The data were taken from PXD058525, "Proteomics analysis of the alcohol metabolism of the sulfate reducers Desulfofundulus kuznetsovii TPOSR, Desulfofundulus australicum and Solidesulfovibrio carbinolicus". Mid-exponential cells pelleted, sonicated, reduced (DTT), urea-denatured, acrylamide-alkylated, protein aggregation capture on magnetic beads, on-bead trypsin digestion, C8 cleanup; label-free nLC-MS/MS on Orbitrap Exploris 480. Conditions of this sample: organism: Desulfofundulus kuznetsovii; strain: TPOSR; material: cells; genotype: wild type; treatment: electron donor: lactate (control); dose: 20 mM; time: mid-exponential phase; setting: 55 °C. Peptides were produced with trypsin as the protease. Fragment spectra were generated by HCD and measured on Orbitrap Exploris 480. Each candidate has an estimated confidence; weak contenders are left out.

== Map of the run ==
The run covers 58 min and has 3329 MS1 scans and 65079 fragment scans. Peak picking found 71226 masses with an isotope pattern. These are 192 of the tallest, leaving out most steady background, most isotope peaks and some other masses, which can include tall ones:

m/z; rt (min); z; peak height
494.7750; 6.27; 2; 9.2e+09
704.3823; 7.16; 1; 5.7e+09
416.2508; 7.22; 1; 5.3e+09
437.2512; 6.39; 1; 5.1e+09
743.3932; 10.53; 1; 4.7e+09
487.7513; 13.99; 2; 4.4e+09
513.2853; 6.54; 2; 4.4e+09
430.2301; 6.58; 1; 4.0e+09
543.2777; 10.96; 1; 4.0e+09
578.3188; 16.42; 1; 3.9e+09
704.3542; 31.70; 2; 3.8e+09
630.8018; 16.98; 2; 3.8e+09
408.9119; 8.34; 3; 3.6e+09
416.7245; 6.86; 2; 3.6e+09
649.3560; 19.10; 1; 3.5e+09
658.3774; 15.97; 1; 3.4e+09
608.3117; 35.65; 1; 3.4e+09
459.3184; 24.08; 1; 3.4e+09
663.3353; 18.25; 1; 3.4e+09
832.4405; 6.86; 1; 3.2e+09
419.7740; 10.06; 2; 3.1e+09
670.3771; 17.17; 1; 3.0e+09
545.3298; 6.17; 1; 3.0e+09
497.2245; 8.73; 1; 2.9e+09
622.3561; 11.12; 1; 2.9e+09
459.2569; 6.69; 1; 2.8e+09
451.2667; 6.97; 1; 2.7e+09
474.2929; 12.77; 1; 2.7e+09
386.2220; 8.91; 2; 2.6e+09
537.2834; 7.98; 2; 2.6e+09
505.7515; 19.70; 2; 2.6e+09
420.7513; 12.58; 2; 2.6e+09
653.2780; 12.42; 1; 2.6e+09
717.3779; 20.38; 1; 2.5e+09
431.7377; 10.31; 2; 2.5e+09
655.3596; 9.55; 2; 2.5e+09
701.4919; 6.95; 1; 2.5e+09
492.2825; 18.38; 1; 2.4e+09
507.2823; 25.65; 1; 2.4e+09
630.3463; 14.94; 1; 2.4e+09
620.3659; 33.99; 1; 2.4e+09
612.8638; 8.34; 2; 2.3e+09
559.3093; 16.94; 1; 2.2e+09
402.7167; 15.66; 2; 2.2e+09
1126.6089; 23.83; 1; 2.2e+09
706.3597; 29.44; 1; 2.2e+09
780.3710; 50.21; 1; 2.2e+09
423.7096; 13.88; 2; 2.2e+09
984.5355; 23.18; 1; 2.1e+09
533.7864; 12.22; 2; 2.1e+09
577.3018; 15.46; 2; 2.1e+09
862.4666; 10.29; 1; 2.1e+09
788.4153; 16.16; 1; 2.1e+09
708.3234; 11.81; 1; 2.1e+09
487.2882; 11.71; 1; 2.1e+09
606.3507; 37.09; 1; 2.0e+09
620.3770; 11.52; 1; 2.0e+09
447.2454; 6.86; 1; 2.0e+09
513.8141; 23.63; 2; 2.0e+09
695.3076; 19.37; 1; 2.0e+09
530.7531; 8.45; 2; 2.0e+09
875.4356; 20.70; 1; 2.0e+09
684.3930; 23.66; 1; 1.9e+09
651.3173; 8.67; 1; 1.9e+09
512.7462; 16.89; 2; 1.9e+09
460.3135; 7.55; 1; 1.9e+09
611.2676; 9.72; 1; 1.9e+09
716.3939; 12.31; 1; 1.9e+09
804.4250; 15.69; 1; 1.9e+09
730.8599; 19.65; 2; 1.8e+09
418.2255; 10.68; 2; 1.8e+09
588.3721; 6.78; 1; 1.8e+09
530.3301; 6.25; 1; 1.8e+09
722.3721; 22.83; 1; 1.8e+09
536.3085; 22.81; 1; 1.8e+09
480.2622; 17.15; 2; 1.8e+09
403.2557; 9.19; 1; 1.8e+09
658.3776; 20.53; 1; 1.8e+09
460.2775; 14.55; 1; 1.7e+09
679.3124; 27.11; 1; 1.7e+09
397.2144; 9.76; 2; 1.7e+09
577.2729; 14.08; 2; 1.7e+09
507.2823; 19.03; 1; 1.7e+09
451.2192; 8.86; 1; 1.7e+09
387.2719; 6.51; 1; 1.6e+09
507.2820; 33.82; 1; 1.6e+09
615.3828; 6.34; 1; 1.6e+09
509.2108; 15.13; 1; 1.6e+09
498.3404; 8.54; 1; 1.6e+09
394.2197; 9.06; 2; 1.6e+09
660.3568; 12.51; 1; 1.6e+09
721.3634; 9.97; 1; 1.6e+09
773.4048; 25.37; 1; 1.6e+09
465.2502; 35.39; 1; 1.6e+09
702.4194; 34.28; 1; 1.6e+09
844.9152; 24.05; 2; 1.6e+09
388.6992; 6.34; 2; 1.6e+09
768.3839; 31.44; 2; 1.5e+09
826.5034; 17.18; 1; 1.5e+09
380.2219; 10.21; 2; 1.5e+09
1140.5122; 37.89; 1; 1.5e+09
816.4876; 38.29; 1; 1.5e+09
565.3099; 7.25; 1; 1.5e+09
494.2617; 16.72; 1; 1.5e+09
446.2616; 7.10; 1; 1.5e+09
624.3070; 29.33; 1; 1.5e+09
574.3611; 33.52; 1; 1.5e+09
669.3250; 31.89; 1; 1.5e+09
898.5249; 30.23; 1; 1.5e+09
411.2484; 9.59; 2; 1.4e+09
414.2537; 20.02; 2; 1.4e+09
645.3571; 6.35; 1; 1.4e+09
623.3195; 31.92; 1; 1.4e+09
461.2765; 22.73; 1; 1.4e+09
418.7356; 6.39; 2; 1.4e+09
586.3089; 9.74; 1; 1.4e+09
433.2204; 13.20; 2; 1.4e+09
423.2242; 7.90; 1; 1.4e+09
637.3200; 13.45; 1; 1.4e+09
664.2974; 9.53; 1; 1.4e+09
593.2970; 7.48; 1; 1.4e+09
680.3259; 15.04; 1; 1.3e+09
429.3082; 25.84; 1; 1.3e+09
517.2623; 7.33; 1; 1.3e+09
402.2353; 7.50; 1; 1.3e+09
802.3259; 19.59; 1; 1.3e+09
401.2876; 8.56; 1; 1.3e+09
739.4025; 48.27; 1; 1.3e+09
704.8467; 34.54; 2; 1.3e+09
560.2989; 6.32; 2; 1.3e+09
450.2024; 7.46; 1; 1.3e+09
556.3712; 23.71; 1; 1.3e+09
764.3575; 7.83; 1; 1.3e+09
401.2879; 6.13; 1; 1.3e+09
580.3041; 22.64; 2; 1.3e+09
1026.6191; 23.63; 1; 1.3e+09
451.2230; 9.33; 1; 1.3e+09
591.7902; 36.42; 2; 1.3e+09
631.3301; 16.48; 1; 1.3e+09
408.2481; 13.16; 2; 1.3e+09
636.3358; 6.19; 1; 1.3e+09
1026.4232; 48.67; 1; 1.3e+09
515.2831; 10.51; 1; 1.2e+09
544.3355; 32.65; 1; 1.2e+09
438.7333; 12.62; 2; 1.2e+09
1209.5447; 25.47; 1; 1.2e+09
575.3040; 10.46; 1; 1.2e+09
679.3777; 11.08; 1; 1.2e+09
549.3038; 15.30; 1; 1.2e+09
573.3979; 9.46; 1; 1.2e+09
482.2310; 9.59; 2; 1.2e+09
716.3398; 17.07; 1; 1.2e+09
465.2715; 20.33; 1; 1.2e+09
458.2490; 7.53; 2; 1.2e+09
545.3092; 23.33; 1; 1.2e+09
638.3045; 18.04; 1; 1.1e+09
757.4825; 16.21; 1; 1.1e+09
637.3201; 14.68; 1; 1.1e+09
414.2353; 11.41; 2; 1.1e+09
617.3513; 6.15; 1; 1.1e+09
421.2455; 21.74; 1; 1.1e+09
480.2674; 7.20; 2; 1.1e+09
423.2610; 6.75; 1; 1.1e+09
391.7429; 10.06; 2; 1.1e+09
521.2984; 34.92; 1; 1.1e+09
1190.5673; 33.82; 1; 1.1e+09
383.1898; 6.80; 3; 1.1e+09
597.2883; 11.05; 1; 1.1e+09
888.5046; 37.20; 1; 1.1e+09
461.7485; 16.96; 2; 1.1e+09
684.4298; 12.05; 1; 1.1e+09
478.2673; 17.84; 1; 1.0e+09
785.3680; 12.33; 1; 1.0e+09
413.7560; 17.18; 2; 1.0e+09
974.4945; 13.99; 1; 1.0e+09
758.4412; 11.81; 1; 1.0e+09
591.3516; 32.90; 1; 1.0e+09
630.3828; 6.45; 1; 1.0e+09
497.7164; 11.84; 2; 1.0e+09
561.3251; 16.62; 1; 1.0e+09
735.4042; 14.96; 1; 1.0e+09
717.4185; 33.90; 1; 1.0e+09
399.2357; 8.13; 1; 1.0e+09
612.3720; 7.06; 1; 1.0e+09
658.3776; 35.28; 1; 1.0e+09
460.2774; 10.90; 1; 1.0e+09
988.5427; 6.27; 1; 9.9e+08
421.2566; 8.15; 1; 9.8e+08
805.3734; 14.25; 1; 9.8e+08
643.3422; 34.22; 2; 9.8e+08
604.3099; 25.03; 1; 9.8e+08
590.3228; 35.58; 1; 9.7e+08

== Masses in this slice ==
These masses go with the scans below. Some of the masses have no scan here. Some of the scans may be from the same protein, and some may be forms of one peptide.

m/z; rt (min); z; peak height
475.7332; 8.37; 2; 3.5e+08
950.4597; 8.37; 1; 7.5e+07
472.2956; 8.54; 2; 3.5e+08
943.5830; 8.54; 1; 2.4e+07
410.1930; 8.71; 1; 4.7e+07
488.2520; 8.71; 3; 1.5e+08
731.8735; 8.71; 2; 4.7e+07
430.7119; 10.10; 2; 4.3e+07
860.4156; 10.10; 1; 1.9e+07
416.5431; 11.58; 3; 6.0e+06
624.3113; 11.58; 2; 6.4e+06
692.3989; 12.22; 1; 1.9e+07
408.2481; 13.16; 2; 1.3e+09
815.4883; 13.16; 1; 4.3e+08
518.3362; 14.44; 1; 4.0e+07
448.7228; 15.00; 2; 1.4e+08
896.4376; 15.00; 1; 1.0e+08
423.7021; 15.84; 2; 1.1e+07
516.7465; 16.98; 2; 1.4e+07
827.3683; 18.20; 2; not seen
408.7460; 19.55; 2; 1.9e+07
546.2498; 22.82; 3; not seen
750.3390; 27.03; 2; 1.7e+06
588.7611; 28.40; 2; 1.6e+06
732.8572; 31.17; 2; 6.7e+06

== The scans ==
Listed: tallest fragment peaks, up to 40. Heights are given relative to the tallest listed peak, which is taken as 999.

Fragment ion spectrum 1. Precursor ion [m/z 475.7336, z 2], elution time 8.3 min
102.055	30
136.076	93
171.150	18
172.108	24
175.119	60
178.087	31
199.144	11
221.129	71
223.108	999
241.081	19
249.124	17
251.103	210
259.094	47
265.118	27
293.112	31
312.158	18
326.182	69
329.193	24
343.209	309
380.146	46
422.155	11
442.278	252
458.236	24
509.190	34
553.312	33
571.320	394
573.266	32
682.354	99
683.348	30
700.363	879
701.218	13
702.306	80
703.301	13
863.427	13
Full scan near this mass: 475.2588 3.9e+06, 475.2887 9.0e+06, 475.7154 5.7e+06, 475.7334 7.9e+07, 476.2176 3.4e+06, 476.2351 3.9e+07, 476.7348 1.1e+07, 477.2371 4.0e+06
Ranking: {"SYEEVPAR": "99%"}
Labelled peaks:
- 175.12: y1
- 343.21: y3
- 442.28: y4
- 571.32: y5
- 700.36: y6
- 863.43: y7
- 251.10: b2
- 380.15: b3
- 509.19: b4
- 326.18: y3-NH3
- 553.31: y5-H2O
- 682.35: y6-H2O
- 223.11: a2
- 241.08: int EE-H2O
- 259.09: int EE
- 265.12: int YE-CO
- 293.11: int YE
- 422.16: int YEE
- 102.06: Imm-E
- 136.08: Imm-Y

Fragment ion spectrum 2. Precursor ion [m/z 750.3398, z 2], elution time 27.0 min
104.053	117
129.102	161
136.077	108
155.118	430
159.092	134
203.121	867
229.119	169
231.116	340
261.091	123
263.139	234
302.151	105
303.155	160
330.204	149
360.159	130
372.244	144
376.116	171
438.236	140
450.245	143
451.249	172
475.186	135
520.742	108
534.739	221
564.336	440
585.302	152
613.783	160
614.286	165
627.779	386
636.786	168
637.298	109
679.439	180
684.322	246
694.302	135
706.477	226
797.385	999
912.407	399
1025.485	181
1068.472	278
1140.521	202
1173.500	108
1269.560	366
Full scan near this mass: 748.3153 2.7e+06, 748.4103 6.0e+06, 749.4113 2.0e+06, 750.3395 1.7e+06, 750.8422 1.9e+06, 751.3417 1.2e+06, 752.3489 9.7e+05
Ranking: {"VMEDLDPDFYQK": "99%"}
Labelled peaks:
- 438.24: y3
- 585.30: y4
- 797.39: y6
- 912.41: y7
- 1025.49: y8
- 1140.52: y9
- 1269.56: y10
- 231.12: b2
- 360.16: b3
- 475.19: b4
- 129.10: y1-H2O
- 203.12: a2
- 229.12: int DL
- 261.09: int ME
- 376.12: int MED
- 104.05: Imm-M
- 136.08: Imm-Y

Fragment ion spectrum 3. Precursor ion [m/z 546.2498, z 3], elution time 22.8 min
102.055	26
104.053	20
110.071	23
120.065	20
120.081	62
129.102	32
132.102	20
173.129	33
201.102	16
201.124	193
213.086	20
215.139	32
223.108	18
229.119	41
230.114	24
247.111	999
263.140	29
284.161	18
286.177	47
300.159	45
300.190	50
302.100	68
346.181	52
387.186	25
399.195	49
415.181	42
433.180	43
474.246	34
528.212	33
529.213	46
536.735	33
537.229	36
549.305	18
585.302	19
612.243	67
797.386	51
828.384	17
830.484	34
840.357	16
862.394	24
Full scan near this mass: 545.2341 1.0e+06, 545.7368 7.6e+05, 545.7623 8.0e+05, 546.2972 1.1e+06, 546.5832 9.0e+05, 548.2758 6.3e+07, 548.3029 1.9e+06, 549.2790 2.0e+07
Ranking: {"HVMEDLDPDFYQK": "45%"}
Labelled peaks:
- 585.30: y4
- 797.39: y6
- 399.20: y6++
- 612.24: b5
- 840.36: b7
- 129.10: y1-H2O
- 102.06: Imm-E
- 104.05: Imm-M
- 110.07: Imm-H
- 120.08: Imm-F

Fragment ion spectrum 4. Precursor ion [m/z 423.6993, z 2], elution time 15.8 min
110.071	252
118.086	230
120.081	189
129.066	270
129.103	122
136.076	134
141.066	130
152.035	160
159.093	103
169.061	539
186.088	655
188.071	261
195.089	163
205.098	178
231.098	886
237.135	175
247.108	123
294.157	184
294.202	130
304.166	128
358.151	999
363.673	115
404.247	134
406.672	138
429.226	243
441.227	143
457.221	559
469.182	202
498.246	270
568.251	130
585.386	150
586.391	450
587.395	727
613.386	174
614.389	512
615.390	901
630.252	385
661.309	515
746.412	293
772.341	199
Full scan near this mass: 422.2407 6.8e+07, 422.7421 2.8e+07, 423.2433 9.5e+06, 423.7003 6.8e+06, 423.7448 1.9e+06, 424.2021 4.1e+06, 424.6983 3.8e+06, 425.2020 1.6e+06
Ranking: {"GQYGHVW": "99%"}
Labelled peaks:
- 205.10: y1
- 304.17: y2
- 441.23: y3
- 498.25: y4
- 661.31: y5
- 186.09: b2
- 772.34: y6-NH3
- 169.06: b2-NH3
- 294.16: int GHV
- 358.15: int YGH
- 457.22: int YGHV
- 110.07: Imm-H
- 136.08: Imm-Y
- 159.09: Imm-W

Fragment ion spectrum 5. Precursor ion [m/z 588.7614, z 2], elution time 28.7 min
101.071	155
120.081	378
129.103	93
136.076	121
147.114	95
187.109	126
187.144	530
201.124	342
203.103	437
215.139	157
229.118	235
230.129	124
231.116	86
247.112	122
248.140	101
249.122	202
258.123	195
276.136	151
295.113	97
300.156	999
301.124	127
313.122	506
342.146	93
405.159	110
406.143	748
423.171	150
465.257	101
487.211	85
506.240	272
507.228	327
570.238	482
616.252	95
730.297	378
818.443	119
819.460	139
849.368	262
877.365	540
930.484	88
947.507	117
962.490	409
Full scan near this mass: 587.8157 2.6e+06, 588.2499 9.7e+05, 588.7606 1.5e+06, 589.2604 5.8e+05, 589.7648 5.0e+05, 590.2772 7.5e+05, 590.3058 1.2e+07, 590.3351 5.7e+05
Ranking: no confident match

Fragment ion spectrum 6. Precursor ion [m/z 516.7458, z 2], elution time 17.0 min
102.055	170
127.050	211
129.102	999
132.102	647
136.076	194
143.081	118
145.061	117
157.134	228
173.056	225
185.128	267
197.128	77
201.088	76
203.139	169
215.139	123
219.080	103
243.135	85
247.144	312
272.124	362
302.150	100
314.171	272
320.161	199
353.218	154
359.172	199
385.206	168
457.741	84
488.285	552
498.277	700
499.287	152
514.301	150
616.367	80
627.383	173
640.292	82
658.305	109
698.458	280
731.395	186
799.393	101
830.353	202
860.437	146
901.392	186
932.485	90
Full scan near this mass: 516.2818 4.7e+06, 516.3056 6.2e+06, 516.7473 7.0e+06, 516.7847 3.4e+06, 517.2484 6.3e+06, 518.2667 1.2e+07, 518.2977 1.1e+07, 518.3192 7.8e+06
Ranking: {"GDEDKLGDAL": "99%"}
Labelled peaks:
- 132.10: y1
- 203.14: y2
- 616.37: y6
- 731.40: y7
- 860.44: y8
- 173.06: b2
- 658.31: b6
- 830.35: b8
- 901.39: b9
- 185.13: y2-H2O
- 640.29: b6-H2O
- 145.06: a2
- 102.06: Imm-E

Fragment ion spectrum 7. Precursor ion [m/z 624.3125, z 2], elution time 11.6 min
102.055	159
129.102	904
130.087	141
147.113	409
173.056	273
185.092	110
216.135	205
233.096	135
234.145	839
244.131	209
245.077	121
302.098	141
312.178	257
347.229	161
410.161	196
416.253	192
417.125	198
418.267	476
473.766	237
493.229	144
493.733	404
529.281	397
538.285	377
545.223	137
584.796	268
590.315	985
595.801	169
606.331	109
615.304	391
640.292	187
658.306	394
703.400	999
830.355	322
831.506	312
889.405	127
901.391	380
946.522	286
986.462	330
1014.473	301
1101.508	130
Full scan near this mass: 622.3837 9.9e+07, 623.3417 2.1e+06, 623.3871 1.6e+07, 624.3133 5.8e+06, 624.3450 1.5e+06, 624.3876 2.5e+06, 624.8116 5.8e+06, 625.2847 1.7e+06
Relative to scan 6, the neutral mass is about 215.13 Da heavier. Recurring here: scan 6's b2, b6, b8 and b9. Moved by the same mass: that scan's y1 to 347.23 (y3 here), y2 to 418.27 (y4 here), y7 to 946.52 (y9 here).
Ranking: {"GDEDKLGDALSK": "99%"}
Labelled peaks:
- 147.11: y1
- 234.15: y2
- 347.23: y3
- 418.27: y4
- 590.32: y6
- 703.40: y7
- 416.25: y8++
- 946.52: y9
- 473.77: y9++
- 538.29: y10++
- 595.80: y11++
- 173.06: b2
- 302.10: b3
- 417.13: b4
- 545.22: b5
- 658.31: b6
- 830.36: b8
- 901.39: b9
- 1014.47: b10
- 1101.51: b11
- 129.10: y1-H2O
- 130.09: y1-NH3
- 216.14: y2-H2O
- 529.28: y10-H2O++
- 640.29: b6-H2O
- 615.30: parent-H2O++
- 244.13: int DK
- 245.08: int DE
- 102.06: Imm-E

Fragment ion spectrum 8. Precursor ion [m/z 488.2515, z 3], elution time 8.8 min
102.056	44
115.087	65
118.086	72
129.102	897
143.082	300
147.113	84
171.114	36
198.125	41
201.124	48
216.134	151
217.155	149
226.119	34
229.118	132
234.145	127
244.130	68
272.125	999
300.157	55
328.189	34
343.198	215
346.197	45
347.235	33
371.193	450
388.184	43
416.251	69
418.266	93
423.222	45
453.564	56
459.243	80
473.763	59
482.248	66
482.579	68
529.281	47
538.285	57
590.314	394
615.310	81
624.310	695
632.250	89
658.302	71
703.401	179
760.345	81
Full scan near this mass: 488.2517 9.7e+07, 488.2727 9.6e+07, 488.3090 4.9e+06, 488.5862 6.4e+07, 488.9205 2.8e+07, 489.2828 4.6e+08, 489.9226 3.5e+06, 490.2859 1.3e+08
Relative to scan 7, the neutral mass is about 215.12 Da heavier. Shared peaks include that scan's y1, y2, y4, y6, y7, y8++, y9++ and y10++. Moved by the same mass: scan 7's b2 to 388.18 (b4 here), b4 to 632.25 (b6 here), b5 to 760.35 (b7 here).
Ranking: {"SKGDEDKLGDALSK": "99%"}
Labelled peaks:
- 147.11: y1
- 234.15: y2
- 418.27: y4
- 590.31: y6
- 703.40: y7
- 416.25: y8++
- 473.76: y9++
- 538.29: y10++
- 624.31: y12++
- 459.24: y13+++
- 216.13: b2
- 388.18: b4
- 632.25: b6
- 760.35: b7
- 615.31: b12++
- 129.10: y1-H2O
- 201.12: y4-NH3++
- 343.20: y7-H2O++
- 529.28: y10-H2O++
- 198.13: b2-H2O
- 482.25: parent-H2O+++
- 482.58: parent-NH3+++
- 171.11: int LG
- 244.13: int DK
- 300.16: int DAL
- 102.06: Imm-E

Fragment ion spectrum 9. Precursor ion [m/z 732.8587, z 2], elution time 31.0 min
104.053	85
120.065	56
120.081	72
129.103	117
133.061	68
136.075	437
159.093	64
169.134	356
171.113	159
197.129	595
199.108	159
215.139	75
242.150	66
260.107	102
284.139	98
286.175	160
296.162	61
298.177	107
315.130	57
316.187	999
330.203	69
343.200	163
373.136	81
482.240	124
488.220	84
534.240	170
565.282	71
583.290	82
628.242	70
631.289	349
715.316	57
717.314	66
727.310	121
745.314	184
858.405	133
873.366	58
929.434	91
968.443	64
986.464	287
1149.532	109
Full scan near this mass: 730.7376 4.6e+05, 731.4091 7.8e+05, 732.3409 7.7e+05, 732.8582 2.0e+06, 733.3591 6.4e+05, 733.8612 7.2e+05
Ranking: {"EAMQEGVLAGYPVT": "90%"}
Labelled peaks:
- 120.07: y1
- 316.19: y3
- 745.31: b7
- 858.41: b8
- 929.43: b9
- 986.46: b10
- 1149.53: b11
- 298.18: y3-H2O
- 628.24: b6-H2O
- 727.31: b7-H2O
- 968.44: b10-H2O
- 169.13: int PV-CO
- 197.13: int PV
- 242.15: int LAG
- 260.11: int MQ
- 315.13: int QEG
- 104.05: Imm-M
- 136.08: Imm-Y

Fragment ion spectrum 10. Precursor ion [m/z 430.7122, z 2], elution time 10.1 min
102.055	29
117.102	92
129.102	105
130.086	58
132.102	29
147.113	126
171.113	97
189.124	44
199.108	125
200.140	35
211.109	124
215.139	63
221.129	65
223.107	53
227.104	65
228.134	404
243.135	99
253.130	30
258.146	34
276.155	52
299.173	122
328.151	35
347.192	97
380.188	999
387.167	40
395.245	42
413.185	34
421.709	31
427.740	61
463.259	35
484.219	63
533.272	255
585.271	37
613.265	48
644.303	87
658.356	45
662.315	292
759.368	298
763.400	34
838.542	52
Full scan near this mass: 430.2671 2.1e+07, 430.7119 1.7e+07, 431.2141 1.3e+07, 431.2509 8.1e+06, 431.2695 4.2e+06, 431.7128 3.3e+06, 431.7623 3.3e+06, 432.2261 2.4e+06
Ranking: {"TPEWAEK": "99%"}
Labelled peaks:
- 147.11: y1
- 276.16: y2
- 347.19: y3
- 533.27: y4
- 662.32: y5
- 759.37: y6
- 380.19: y6++
- 199.11: b2
- 328.15: b3
- 585.27: b5
- 129.10: y1-H2O
- 130.09: y1-NH3
- 258.15: y2-H2O
- 644.30: y5-H2O
- 171.11: a2
- 421.71: parent-H2O++
- 227.10: int PE
- 387.17: int EWA
- 413.19: int PEW
- 484.22: int PEWA
- 613.27: int PEWAE
- 102.06: Imm-E

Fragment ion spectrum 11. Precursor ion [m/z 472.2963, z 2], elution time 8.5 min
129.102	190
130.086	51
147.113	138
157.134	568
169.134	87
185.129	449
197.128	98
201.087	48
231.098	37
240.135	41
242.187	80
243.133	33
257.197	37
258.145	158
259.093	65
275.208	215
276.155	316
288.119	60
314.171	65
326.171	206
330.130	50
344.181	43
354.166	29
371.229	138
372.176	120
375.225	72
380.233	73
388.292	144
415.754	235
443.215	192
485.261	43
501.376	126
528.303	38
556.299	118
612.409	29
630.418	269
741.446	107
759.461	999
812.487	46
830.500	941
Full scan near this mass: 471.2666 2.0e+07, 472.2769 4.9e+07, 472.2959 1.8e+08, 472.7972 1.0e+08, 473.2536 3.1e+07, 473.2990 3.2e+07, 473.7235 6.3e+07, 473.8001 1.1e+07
Ranking: {"LAEEIIKK": "99%"}
Labelled peaks:
- 147.11: y1
- 275.21: y2
- 388.29: y3
- 501.38: y4
- 630.42: y5
- 759.46: y6
- 380.23: y6++
- 830.50: y7
- 415.75: y7++
- 185.13: b2
- 314.17: b3
- 443.22: b4
- 556.30: b5
- 129.10: y1-H2O
- 130.09: y1-NH3
- 257.20: y2-H2O
- 612.41: y5-H2O
- 741.45: y6-H2O
- 371.23: y6-H2O++
- 812.49: y7-H2O
- 157.13: a2
- 528.30: a5
- 201.09: int AE
- 231.10: int EE-CO
- 242.19: int IK
- 243.13: int EI
- 259.09: int EE
- 330.13: int AEE
- 354.17: int EEI-H2O
- 372.18: int EEI
- 485.26: int EEII

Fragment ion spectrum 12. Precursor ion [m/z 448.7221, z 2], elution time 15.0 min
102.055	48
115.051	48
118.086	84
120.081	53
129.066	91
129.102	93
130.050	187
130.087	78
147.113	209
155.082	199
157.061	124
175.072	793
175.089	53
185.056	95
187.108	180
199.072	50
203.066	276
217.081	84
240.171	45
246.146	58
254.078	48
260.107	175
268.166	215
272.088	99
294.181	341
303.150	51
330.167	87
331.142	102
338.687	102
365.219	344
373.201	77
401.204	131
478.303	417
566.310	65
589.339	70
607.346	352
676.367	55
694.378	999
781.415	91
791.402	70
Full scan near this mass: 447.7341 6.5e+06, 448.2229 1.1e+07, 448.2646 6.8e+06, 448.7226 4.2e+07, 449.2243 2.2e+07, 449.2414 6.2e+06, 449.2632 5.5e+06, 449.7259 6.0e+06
Ranking: {"DSSELAFK": "99%"}
Labelled peaks:
- 147.11: y1
- 294.18: y2
- 365.22: y3
- 478.30: y4
- 607.35: y5
- 694.38: y6
- 781.42: y7
- 203.07: b2
- 129.10: y1-H2O
- 130.09: y1-NH3
- 589.34: y5-H2O
- 676.37: y6-H2O
- 338.69: y6-H2O++
- 185.06: b2-H2O
- 272.09: b3-H2O
- 175.07: a2
- 199.07: int SE-H2O
- 217.08: int SE
- 330.17: int SEL
- 401.20: int SELA
- 102.06: Imm-E
- 120.08: Imm-F

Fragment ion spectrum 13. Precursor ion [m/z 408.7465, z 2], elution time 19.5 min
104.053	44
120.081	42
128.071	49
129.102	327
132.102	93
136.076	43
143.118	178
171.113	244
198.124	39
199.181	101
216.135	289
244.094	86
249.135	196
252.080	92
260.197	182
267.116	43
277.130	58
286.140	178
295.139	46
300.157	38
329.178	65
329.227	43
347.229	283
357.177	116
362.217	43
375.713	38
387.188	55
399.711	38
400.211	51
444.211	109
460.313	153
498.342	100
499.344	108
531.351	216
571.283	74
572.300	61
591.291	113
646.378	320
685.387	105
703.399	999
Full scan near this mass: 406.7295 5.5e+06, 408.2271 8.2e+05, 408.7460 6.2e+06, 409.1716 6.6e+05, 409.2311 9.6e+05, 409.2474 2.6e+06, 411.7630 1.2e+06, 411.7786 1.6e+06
Ranking: {"LGDALSKL": "99%"}
Labelled peaks:
- 132.10: y1
- 260.20: y2
- 347.23: y3
- 460.31: y4
- 531.35: y5
- 646.38: y6
- 703.40: y7
- 171.11: b2
- 286.14: b3
- 357.18: b4
- 685.39: b7
- 143.12: a2
- 198.12: int SK-H2O
- 216.14: int SK
- 244.09: int GDA
- 300.16: int DAL
- 387.19: int DALS

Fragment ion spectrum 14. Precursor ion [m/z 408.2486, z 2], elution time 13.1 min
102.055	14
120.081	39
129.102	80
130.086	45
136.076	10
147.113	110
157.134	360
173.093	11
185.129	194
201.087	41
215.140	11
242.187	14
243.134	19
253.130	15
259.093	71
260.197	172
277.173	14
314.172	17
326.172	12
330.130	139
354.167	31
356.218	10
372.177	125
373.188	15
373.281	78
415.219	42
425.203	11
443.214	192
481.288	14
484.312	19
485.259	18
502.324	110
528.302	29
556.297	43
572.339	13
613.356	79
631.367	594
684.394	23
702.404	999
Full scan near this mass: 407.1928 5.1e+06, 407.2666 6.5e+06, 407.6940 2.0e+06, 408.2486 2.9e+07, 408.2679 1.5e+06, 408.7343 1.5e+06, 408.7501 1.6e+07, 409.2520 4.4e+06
Against scan 11, this peptide measures about 128.10 Da lighter. Shared peaks include that scan's b2, b3, b4, b5 and y1. Moved by the same mass: that scan's y3 to 260.20 (y2 here), y4 to 373.28 (y3 here), y5 to 502.32 (y4 here), y6 to 631.37 (y5 here), y7 to 702.40 (y6 here).
Ranking: {"LAEEIIK": "98%"}
Labelled peaks:
- 147.11: y1
- 260.20: y2
- 373.28: y3
- 502.32: y4
- 631.37: y5
- 702.40: y6
- 185.13: b2
- 314.17: b3
- 443.21: b4
- 556.30: b5
- 129.10: y1-H2O
- 130.09: y1-NH3
- 242.19: y2-H2O
- 484.31: y4-H2O
- 613.36: y5-H2O
- 684.39: y6-H2O
- 425.20: b4-H2O
- 157.13: a2
- 415.22: a4
- 528.30: a5
- 173.09: int AE-CO
- 201.09: int AE
- 215.14: int EI-CO
- 243.13: int EI
- 259.09: int EE
- 330.13: int AEE
- 354.17: int EEI-H2O
- 356.22: int EII
- 372.18: int EEI
- 485.26: int EEII
- 102.06: Imm-E

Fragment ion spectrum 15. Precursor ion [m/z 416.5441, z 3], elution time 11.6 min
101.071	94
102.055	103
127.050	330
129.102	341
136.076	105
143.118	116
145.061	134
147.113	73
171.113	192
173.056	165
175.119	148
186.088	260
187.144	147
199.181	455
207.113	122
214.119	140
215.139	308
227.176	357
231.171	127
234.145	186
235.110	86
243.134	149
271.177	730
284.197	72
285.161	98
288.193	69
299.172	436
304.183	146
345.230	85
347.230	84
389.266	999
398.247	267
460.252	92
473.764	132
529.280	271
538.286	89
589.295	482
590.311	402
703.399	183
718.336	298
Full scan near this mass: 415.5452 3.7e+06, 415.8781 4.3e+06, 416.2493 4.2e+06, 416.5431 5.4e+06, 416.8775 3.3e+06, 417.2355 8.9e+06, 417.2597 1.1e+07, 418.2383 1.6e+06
The same neutral mass as scan 7, in a different charge state and at about the same time. The peaks in common include that scan's b2, y1, y2, y3, y6, y7, y9++ and y10++.
Ranking: {"GDEDKLGDALSK": "99%"}
Labelled peaks:
- 147.11: y1
- 234.15: y2
- 347.23: y3
- 590.31: y6
- 703.40: y7
- 473.76: y9++
- 538.29: y10++
- 173.06: b2
- 129.10: y1-H2O
- 529.28: y10-H2O++
- 145.06: a2
- 102.06: Imm-E

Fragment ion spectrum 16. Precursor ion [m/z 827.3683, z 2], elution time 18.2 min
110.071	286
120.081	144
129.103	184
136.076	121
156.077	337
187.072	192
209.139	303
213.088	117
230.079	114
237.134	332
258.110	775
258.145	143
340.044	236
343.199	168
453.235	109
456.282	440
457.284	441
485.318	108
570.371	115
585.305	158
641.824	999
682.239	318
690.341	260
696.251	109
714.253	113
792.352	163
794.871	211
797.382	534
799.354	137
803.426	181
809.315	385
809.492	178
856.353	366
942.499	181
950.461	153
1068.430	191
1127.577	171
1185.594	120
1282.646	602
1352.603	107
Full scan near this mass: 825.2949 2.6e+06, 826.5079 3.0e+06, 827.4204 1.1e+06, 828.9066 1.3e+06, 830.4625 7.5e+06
Ranking: {"HVM[+15.9949]EDLDPDFYQK isolated at M+1": "60%"}
Labelled peaks:
- 585.31: y4
- 797.38: y6
- 237.13: b2
- 856.35: b7
- 1068.43: b9
- 129.10: y1-H2O
- 258.15: y2-NH3
- 1352.60: y11-CH4SO
- 792.35: b7-CH4SO
- 209.14: a2
- 794.87: parent-CH4SO++
- 110.07: Imm-H
- 120.08: Imm-F
- 136.08: Imm-Y

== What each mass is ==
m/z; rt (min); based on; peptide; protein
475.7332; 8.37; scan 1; SYEEVPAR; Elongation factor G (A0A1M6DGA6)
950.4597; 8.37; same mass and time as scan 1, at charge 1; SYEEVPAR; Elongation factor G (A0A1M6DGA6)
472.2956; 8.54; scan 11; LAEEIIKK; Elongation factor G (A0A1M6DGA6)
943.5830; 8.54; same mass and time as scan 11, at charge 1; LAEEIIKK; Elongation factor G (A0A1M6DGA6)
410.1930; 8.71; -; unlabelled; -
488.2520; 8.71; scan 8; SKGDEDKLGDALSK; Elongation factor G (A0A1M6DGA6)
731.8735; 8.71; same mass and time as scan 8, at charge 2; SKGDEDKLGDALSK; Elongation factor G (A0A1M6DGA6)
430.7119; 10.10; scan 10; TPEWAEK; Thiosulfate reductase / polysulfide reductase chain A (A0A1M6AHT1)
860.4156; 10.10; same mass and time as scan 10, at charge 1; TPEWAEK; Thiosulfate reductase / polysulfide reductase chain A (A0A1M6AHT1)
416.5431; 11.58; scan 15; GDEDKLGDALSK; Elongation factor G (A0A1M6DGA6)
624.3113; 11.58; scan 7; GDEDKLGDALSK; Elongation factor G (A0A1M6DGA6)
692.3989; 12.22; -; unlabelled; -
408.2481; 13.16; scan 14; LAEEIIK; Elongation factor G (A0A1M6DGA6)
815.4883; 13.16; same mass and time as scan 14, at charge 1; LAEEIIK; Elongation factor G (A0A1M6DGA6)
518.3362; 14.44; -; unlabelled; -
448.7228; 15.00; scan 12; DSSELAFK; Elongation factor G (A0A1M6DGA6)
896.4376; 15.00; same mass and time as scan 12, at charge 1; DSSELAFK; Elongation factor G (A0A1M6DGA6)
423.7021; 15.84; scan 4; GQYGHVW; Elongation factor G (A0A1M6DGA6)
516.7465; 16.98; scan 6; GDEDKLGDAL; Elongation factor G (A0A1M6DGA6)
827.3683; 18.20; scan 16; HVM[+15.9949]EDLDPDFYQK isolated at M+1 (uncertain); leuD, if the peptide is right
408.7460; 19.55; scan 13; LGDALSKL; Elongation factor G (A0A1M6DGA6)
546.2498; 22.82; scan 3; HVMEDLDPDFYQK (only a guess); leuD, if the peptide is right
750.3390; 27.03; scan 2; VMEDLDPDFYQK; leuD
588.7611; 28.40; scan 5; unlabelled; -
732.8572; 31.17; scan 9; EAMQEGVLAGYPVT; Elongation factor G (A0A1M6DGA6)

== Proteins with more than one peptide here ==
- Scans 1, 4, 6, 7, 8, 9, 11, 12, 13, 14 and 15: 10 peptides of Elongation factor G (SAMN02745219_00901, A0A1M6DGA6, Desulfofundulus thermosubterraneus). These scans cover residues 392-406, 480-486, 522-535, 550-557 and 649-664 of its 673 residues.